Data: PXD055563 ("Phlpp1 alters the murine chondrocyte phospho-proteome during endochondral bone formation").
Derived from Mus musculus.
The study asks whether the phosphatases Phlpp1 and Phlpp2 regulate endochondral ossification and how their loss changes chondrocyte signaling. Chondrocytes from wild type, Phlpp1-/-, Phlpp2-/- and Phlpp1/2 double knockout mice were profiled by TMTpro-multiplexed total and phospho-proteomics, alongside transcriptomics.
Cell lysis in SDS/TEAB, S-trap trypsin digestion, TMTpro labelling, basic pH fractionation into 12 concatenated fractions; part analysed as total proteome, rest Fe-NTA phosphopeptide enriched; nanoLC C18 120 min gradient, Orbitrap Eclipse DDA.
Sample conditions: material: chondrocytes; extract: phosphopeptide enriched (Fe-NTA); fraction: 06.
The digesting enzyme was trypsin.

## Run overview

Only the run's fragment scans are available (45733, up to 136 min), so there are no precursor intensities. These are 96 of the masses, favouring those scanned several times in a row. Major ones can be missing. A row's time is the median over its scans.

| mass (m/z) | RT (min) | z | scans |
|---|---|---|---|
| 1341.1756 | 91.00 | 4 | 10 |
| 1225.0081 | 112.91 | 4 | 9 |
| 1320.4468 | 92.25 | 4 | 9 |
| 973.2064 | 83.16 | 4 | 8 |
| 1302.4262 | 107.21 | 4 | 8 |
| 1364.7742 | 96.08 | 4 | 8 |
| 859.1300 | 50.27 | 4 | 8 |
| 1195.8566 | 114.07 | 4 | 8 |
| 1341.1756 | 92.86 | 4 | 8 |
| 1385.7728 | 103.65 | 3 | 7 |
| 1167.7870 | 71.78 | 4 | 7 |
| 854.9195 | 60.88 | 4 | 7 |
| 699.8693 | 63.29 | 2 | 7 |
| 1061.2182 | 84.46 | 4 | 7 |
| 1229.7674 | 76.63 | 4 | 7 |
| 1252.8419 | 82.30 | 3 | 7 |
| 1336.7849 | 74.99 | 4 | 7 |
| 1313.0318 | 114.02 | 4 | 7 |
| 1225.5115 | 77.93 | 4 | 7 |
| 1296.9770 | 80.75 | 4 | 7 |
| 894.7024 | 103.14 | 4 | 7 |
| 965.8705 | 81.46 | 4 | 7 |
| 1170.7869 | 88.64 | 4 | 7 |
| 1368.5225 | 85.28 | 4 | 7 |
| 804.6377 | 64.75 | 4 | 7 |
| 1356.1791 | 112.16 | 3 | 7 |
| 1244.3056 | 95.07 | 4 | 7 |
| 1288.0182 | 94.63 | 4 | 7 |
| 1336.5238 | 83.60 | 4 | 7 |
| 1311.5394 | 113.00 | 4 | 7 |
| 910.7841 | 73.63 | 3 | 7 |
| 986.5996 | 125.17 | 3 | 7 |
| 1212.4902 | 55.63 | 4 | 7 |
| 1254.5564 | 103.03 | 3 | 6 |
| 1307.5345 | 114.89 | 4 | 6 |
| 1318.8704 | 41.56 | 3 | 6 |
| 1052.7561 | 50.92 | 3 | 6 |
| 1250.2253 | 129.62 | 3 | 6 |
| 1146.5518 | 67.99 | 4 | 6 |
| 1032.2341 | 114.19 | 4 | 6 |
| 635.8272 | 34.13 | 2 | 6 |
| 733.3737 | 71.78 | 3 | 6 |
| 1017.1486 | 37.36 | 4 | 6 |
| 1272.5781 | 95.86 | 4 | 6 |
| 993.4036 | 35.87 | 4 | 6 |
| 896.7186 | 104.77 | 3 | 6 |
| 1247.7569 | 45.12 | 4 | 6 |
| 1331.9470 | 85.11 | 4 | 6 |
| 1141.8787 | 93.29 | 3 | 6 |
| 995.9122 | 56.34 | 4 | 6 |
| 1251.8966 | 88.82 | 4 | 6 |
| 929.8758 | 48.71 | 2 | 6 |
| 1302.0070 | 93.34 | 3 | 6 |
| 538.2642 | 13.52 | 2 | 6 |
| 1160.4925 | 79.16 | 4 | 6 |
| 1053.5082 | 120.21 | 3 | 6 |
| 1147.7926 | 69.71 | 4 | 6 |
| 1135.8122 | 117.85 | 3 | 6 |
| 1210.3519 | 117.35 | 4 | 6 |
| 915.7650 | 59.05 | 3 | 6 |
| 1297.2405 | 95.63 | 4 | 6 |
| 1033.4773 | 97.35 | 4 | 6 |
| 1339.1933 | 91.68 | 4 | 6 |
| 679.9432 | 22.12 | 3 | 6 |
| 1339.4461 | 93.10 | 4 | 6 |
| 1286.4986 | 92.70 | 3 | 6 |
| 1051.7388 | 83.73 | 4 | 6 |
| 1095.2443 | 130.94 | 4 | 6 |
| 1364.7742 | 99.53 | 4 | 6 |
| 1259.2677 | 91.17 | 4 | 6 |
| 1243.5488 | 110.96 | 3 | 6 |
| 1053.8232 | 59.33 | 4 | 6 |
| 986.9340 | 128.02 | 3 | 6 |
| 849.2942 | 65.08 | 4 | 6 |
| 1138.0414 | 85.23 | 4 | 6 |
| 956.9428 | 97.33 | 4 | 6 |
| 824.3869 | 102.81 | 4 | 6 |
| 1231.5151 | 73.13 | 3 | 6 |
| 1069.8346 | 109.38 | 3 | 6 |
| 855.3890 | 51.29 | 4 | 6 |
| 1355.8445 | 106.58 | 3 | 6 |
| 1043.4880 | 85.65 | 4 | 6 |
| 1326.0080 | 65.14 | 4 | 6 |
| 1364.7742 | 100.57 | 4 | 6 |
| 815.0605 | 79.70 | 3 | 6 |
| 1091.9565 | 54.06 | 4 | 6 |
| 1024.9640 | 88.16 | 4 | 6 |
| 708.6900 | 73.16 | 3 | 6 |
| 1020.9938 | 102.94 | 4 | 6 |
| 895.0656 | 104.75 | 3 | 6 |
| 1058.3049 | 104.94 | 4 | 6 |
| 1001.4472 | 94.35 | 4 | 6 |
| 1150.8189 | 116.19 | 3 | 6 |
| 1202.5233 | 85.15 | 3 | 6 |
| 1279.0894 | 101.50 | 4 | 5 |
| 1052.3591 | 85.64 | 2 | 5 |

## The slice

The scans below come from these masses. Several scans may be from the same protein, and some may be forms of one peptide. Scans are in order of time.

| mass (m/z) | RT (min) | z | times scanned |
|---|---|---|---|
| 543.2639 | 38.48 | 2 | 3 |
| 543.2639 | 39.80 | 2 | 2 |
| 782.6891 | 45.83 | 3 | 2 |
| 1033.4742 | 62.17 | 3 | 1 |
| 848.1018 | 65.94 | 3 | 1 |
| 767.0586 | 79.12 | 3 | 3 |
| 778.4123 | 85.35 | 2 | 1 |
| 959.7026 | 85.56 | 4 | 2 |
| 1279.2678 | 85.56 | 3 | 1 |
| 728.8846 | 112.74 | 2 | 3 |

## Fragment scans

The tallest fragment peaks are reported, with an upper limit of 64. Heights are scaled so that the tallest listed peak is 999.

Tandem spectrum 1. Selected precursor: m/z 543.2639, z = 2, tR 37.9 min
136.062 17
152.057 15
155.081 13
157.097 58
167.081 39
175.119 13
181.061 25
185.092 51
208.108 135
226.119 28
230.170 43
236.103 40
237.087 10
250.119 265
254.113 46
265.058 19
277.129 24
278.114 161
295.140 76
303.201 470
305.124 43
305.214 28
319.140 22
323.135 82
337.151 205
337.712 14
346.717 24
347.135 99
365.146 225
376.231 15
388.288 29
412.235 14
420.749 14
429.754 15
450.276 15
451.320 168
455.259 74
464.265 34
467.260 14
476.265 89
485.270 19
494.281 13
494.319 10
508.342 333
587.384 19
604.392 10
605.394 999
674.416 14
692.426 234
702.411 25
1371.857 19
Putative peptide: [Acetyl]-SS[Phospho]PSPGK[TMTpro]
Match probability: 0.98
From: Ubiquitin-conjugating enzyme E2 H (Ube2h, P62257)
Matched peaks:
605.394  y3
508.342  y2
692.426  y4
451.320  y1
157.097  int PS-CO
185.092  int PS
167.081  int PS-H2O
305.214  cleaved tag
346.717  y4++
587.384  y3-H2O
265.058  int S[Phospho]P
429.754  y6-H3PO4++
674.416  y4-H2O
337.712  y4-H2O++
155.081  int PG

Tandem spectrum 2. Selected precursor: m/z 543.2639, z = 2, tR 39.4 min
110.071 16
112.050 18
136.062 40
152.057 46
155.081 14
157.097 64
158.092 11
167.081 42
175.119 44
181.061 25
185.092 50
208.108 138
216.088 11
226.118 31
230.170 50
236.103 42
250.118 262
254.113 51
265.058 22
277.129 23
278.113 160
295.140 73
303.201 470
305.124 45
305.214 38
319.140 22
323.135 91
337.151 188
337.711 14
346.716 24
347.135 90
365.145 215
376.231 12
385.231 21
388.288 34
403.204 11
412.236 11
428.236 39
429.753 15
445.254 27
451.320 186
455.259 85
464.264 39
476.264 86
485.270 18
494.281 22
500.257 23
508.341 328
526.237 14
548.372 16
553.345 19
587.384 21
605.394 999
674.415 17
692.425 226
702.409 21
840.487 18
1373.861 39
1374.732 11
The same precursor as scan 1, but 2 min later. Shared peaks include that scan's y1, y2, y3, y4 and y4++.
Putative peptide: [Acetyl]-SS[Phospho]PSPGK[TMTpro]
Match probability: 0.98
From: Ubiquitin-conjugating enzyme E2 H (Ube2h, P62257)
Matched peaks:
605.394  y3
508.341  y2
692.425  y4
451.320  y1
305.214  cleaved tag
346.716  y4++
587.384  y3-H2O
674.415  y4-H2O
429.753  y6-H3PO4++
337.711  y4-H2O++

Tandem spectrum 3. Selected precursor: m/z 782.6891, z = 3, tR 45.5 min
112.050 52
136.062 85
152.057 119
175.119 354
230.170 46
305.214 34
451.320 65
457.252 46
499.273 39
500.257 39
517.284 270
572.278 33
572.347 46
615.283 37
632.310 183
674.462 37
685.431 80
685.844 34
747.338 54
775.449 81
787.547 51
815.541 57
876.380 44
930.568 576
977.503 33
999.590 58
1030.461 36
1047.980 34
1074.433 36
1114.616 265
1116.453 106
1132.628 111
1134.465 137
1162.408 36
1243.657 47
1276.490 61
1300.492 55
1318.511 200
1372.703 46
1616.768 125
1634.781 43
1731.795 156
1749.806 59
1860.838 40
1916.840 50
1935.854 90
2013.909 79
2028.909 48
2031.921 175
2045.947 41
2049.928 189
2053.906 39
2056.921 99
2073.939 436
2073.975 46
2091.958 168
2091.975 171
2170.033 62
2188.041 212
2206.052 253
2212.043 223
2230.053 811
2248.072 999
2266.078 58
Putative peptide: [TMTpro]-RQLLDS[Phospho]DEEEDDEGRR
Match probability: 0.99
From: Protein timeless homolog (Timeless, Q9R1X4)
Matched peaks:
930.568  b5
175.119  y1
517.284  y4
1114.616  b7-H3PO4
1318.511  y11-H3PO4
632.310  y5
1731.795  b12-H3PO4
1134.465  y9
1616.768  b11-H3PO4
1116.453  y9-H2O
685.431  b3-NH3
999.590  b6-H3PO4
815.541  b4
747.338  y6
787.547  a4
1243.657  b8-H3PO4
2073.975  b15-H3PO4
1372.703  b9-H3PO4
572.347  b2-NH3
876.380  y7
1860.838  b13-H3PO4
500.257  y4-NH3
499.273  y4-H2O
615.283  y5-NH3
674.462  a3
305.214  cleaved tag

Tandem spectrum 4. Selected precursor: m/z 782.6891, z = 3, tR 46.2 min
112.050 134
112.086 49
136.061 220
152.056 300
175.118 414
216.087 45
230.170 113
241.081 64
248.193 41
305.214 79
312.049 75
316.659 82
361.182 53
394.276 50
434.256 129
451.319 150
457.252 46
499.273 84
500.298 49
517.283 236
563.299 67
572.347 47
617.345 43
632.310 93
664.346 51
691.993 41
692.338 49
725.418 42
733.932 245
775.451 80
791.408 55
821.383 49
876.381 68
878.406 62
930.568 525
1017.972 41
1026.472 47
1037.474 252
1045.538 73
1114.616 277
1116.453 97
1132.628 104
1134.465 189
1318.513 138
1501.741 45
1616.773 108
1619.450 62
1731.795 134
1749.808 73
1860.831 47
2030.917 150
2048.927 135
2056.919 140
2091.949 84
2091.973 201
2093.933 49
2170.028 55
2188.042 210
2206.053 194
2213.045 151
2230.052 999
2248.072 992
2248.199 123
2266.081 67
The same precursor as scan 3. Recurring here: that scan's b5, y1, y4, y5, y7 and y9.
Putative peptide: [TMTpro]-RQLLDS[Phospho]DEEEDDEGRR
Match probability: 0.99
From: Protein timeless homolog (Timeless, Q9R1X4)
Matched peaks:
930.568  b5
175.118  y1
1114.616  b7-H3PO4
517.283  y4
1134.465  y9
1318.513  y11-H3PO4
1731.795  b12-H3PO4
1616.773  b11-H3PO4
1116.453  y9-H2O
632.310  y5
499.273  y4-H2O
316.659  y5++
305.214  cleaved tag
876.381  y7
500.298  b6-H3PO4++
112.086  imm R-NH3
572.347  b2-NH3
1860.831  b13-H3PO4
1501.741  b10-H3PO4

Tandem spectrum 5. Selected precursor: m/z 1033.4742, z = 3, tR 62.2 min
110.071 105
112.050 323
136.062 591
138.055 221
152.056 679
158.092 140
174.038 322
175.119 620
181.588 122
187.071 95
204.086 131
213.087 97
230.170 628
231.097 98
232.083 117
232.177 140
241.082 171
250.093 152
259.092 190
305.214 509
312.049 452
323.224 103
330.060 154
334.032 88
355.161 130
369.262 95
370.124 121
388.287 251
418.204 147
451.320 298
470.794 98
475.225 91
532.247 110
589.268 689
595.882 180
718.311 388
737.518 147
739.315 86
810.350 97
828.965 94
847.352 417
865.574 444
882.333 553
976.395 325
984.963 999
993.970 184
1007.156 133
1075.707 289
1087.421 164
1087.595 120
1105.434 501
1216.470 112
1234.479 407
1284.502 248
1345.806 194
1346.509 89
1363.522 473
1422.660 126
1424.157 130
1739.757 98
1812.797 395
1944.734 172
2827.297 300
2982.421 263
Putative peptide: [TMTpro]-K[TMTpro]AGPLGGS[Phospho]SYEEEEEEEGGGGGER
Match probability: 0.55
Runners-up: [TMTpro]-K[TMTpro]AGPLGGSS[Phospho]YEEEEEEEGGGGGER (prob. 0.40)
The site of the modification is ambiguous.
From: Nectin-1 (Nectin1, Q9JKF6)
Matched peaks (top candidate):
589.268  y7
175.119  y1
305.214  cleaved tag
1105.434  y11
1363.522  y13
865.574  b3
847.352  y9
1234.479  y12
718.311  y8
976.395  y10
1075.707  b5
1345.806  b9-H3PO4
1087.421  y11-H2O
737.518  b1
418.204  y4
158.092  y1-NH3
1216.470  y12-H2O
532.247  y6
369.262  b1++
475.225  y5

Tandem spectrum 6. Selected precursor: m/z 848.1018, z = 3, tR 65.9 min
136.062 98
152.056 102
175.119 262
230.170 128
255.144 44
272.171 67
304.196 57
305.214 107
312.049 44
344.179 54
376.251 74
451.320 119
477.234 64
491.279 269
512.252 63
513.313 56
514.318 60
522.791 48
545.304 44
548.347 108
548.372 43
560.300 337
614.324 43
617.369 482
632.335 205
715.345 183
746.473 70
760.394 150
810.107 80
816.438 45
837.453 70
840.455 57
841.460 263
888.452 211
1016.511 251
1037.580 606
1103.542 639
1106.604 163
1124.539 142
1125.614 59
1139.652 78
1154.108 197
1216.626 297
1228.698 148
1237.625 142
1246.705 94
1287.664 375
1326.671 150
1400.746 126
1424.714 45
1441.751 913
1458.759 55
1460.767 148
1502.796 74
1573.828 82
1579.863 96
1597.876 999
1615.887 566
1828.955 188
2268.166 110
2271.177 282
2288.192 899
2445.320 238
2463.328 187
Putative peptide: [TMTpro]-SRS[Phospho]PGTATLALSQQQSLQER
Match probability: 0.95
From: Splicing factor Cactin (Cactin, Q9CS00)
Matched peaks:
1103.542  y9
617.369  b3-H3PO4
1287.664  y11
1216.626  y10
175.119  y1
1016.511  y8
888.452  y7
632.335  y5
715.345  b3
1326.671  b10
760.394  y6
1228.698  b10-H3PO4
1124.539  b8-H2O
1237.625  b9-H2O
1400.746  y12
548.347  b2
305.214  cleaved tag
512.252  b7-H2O++
522.791  b8-H3PO4++
545.304  y4
614.324  y5-H2O

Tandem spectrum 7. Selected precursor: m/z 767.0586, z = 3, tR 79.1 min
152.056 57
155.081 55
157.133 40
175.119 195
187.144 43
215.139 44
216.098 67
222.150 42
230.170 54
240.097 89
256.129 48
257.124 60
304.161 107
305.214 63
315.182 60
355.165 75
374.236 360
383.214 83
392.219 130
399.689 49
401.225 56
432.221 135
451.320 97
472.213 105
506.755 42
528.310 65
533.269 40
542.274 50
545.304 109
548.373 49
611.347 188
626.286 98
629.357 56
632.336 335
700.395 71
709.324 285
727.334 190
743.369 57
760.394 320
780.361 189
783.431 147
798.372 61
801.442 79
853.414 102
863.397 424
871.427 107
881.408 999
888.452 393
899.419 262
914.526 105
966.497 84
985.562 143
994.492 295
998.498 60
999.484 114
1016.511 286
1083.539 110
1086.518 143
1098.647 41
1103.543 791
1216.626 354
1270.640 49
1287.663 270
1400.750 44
Compared with scan 6, this peptide measures about 243.13 Da lighter. Recurring here: that scan's y5, y6, y7, y8, y9, y10, y11 and y12. Moved by the same mass: that scan's b3 to 472.213 (b1 here), b10 to 1083.539 (b8 here).
Putative peptide: [TMTpro]-S[Phospho]PGTATLALSQQQSLQER
Match probability: 0.99
From: Splicing factor Cactin (Cactin, Q9CS00)
Matched peaks:
881.408  b6-H2O
1103.543  y9
888.452  y7
1216.626  y10
632.336  y5
760.394  y6
994.492  b7-H2O
1016.511  y8
709.324  b4-H2O
1287.663  y11
899.419  b6
175.119  y1
727.334  b4
780.361  b5-H2O
1086.518  y9-NH3
985.562  b8-H3PO4
432.221  y3
999.484  y8-NH3
1083.539  b8
545.304  y4
871.427  y7-NH3
304.161  y2
914.526  b7-H3PO4
472.213  b1
626.286  b3
801.442  b6-H3PO4
700.395  b5-H3PO4
216.098  int SQ
528.310  b3-H3PO4
305.214  cleaved tag
798.372  b5
257.124  int QQ
998.498  y8-H2O
743.369  y6-NH3
629.357  b4-H3PO4
155.081  int PG
1270.640  y11-NH3
256.129  int PGT
215.139  int TL
1400.750  y12
187.144  int TL-CO
1098.647  b9-H3PO4

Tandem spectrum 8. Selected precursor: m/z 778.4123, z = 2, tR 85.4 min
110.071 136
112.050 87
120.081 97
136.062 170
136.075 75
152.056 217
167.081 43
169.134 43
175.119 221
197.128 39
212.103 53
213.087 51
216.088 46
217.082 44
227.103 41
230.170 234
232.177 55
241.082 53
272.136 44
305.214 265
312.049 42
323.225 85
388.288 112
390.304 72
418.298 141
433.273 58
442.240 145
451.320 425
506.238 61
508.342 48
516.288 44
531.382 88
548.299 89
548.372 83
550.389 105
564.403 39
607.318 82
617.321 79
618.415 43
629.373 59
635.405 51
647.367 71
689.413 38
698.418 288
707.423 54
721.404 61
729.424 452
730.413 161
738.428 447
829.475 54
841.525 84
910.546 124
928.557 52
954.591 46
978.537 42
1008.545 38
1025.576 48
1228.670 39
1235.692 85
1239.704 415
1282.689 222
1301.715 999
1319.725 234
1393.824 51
Putative peptide: [TMTpro]-QDS[Phospho]LVINLNR
Match probability: 0.95
From: FACT complex subunit SPT16 (Supt16h, Q920B9)
Matched peaks:
729.424  p-H3PO4++
305.214  cleaved tag
175.119  y1
910.546  y8-H3PO4
548.299  b2
841.525  y7
617.321  b3-H3PO4
629.373  y5
433.273  b1
829.475  b5-H3PO4
1025.576  y9-H3PO4
516.288  y4
272.136  y2-NH3

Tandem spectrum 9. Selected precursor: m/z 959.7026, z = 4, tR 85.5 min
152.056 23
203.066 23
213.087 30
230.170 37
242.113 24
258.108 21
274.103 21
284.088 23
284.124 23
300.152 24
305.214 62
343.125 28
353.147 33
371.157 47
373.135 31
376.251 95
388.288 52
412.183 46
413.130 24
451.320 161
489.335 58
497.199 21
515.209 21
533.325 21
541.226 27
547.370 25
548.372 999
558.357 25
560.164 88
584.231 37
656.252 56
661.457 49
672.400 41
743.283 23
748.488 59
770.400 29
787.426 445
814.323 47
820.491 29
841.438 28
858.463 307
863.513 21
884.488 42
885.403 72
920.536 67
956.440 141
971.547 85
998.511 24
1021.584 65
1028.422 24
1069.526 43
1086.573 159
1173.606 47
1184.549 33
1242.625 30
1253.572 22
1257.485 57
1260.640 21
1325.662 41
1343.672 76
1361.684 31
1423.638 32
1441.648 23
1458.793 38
Putative peptide: [TMTpro]-AIS[Phospho]NDALDSSTPGSEGSSPDAQEDVTGDSLPK[TMTpro]
Match probability: 0.99
From: Microtubule-associated protein 9 (Map9, Q3TRR0)
Matched peaks:
548.372  y2
787.426  b5-H3PO4
858.463  b6-H3PO4
451.320  y1
1086.573  b8-H3PO4
956.440  b6
376.251  b1
971.547  b7-H3PO4
885.403  b5
920.536  y6
1021.584  y7
305.214  cleaved tag
748.488  y4
489.335  b2
656.252  int PDAQED
661.457  y3
1173.606  b9-H3PO4
371.157  int PGSE
412.183  int PDAQ
1069.526  b7
672.400  b4-H3PO4
1184.549  b8
1361.684  b11-H3PO4
373.135  int QED
213.087  int PD
541.226  int PDAQE
558.357  b3-H3PO4
242.113  int PGS
284.124  int PDA
203.066  int DS
1441.648  b11-H2O
1253.572  b9-H2O
274.103  int GSE
515.209  int PGSEGS
1260.640  b10-H3PO4
863.513  y5
258.108  int QE

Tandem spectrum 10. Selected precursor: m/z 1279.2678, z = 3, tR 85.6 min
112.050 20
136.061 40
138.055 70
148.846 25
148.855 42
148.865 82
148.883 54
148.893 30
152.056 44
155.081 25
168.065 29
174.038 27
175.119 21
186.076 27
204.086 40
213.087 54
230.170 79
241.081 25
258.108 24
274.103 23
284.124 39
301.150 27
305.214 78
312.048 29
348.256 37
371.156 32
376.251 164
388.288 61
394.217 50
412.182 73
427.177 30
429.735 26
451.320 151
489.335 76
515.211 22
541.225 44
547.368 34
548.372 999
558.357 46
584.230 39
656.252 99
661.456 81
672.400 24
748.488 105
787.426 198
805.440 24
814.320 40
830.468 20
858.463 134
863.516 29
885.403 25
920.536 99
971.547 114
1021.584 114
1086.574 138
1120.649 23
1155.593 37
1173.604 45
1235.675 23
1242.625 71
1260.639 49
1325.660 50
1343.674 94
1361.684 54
The same neutral mass as scan 9, at another charge and at about the same time. Recurring here: scan 9's b5, y1, y2, y3, y4, y5, y6 and y7.
Putative peptide: [TMTpro]-AIS[Phospho]NDALDSSTPGSEGSSPDAQEDVTGDSLPK[TMTpro]
Match probability: 0.99
From: Microtubule-associated protein 9 (Map9, Q3TRR0)
Matched peaks:
548.372  y2
787.426  b5-H3PO4
376.251  b1
451.320  y1
1086.574  b8-H3PO4
858.463  b6-H3PO4
1021.584  y7
971.547  b7-H3PO4
748.488  y4
656.252  int PDAQED
920.536  y6
661.456  y3
305.214  cleaved tag
489.335  b2
412.182  int PDAQ
213.087  int PD
1361.684  b11-H3PO4
1260.639  b10-H3PO4
558.357  b3-H3PO4
1173.604  b9-H3PO4
541.225  int PDAQE
284.124  int PDA
348.256  a1
371.156  int PGSE
863.516  y5
155.081  int PG
885.403  b5
672.400  b4-H3PO4
258.108  int QE
1235.675  y9
1120.649  y8
274.103  int GSE
515.211  int PGSEGS

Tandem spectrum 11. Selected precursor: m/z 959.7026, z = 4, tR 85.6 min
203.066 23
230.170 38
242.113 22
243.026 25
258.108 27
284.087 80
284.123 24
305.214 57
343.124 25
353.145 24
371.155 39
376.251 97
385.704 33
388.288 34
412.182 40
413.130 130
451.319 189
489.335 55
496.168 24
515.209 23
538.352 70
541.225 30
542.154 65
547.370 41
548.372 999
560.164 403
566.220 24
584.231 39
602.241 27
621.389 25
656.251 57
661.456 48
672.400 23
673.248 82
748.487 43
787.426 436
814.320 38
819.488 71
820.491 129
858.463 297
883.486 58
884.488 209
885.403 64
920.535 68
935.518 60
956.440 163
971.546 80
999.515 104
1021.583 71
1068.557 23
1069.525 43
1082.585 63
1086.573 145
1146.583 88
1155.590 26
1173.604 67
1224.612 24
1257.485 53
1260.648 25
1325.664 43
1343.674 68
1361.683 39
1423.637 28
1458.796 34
The same precursor as scan 9 and at about the same time. The peaks in common include that scan's b6, b7, y1, y2, y3, y4, y6 and y7.
Putative peptide: [TMTpro]-AIS[Phospho]NDALDSSTPGSEGSSPDAQEDVTGDSLPK[TMTpro]
Match probability: 0.99
From: Microtubule-associated protein 9 (Map9, Q3TRR0)
Matched peaks:
548.372  y2
787.426  b5-H3PO4
858.463  b6-H3PO4
451.319  y1
956.440  b6
1086.573  b8-H3PO4
376.251  b1
971.546  b7-H3PO4
1021.583  y7
920.535  y6
1173.604  b9-H3PO4
885.403  b5
305.214  cleaved tag
656.251  int PDAQED
489.335  b2
661.456  y3
1069.525  b7
748.487  y4
412.182  int PDAQ
371.155  int PGSE
1361.683  b11-H3PO4
541.225  int PDAQE
258.108  int QE
1260.648  b10-H3PO4
284.123  int PDA
672.400  b4-H3PO4
515.209  int PGSEGS
203.066  int DS
242.113  int PGS

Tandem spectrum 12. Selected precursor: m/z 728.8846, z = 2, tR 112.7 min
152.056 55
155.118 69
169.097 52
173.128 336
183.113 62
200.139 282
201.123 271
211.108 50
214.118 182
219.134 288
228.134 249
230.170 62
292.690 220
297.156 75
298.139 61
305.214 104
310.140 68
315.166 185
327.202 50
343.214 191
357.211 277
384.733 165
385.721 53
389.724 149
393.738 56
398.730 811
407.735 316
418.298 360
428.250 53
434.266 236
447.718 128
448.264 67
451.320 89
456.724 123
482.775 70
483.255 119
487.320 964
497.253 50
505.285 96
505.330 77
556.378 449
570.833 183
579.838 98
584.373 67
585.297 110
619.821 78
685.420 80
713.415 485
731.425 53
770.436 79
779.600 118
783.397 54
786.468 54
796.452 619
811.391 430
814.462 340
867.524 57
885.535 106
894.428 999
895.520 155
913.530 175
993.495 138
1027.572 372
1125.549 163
Putative peptide: [TMTpro]-IS[Phospho]PETVNLSI
Match probability: 0.99
From: Protein CIP2A (Cip2a, Q8BWY9)
Matched peaks:
894.428  b5-H2O
487.320  b2-H3PO4
713.415  b4-H3PO4
811.391  b4
1027.572  b7-H3PO4
418.298  b1
814.462  b5-H3PO4
219.134  y2
200.139  int NL-CO
201.123  y2-H2O
228.134  int NL
315.166  int TVN
214.118  int VN
913.530  b6-H3PO4
1125.549  b7
993.495  b6-H2O
585.297  b2
305.214  cleaved tag
297.156  int TVN-H2O
584.373  b3-H3PO4
783.397  a4
428.250  y4-H2O
327.202  int VNL

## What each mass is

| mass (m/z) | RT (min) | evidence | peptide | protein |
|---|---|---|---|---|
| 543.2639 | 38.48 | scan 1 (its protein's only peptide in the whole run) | [Acetyl]-SS[Phospho]PSPGK[TMTpro] | Ube2h (rests on one peptide) |
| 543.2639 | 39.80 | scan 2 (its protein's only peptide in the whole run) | [Acetyl]-SS[Phospho]PSPGK[TMTpro] | Ube2h (rests on one peptide) |
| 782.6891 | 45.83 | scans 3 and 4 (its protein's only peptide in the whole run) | [TMTpro]-RQLLDS[Phospho]DEEEDDEGRR | Timeless (rests on one peptide) |
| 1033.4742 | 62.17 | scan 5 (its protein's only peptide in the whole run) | [TMTpro]-K[TMTpro]AGPLGGS[Phospho]SYEEEEEEEGGGGGER (site uncertain) | Nectin1 (rests on one peptide) |
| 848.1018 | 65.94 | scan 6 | [TMTpro]-SRS[Phospho]PGTATLALSQQQSLQER | Cactin |
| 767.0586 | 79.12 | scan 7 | [TMTpro]-S[Phospho]PGTATLALSQQQSLQER | Cactin |
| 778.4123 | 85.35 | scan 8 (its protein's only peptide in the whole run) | [TMTpro]-QDS[Phospho]LVINLNR | Supt16h (rests on one peptide) |
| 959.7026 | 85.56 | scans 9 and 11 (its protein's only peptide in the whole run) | [TMTpro]-AIS[Phospho]NDALDSSTPGSEGSSPDAQEDVTGDSLPK[TMTpro] | Map9 (rests on one peptide) |
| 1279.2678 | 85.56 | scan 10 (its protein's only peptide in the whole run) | [TMTpro]-AIS[Phospho]NDALDSSTPGSEGSSPDAQEDVTGDSLPK[TMTpro] | Map9 (rests on one peptide) |
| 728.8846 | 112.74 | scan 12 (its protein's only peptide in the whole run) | [TMTpro]-IS[Phospho]PETVNLSI | Cip2a (rests on one peptide) |

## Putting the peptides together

- Scans 6 and 7: 2 peptides of Splicing factor Cactin (Cactin, Q9CS00). These scans cover residues 146-165 of its 772 residues.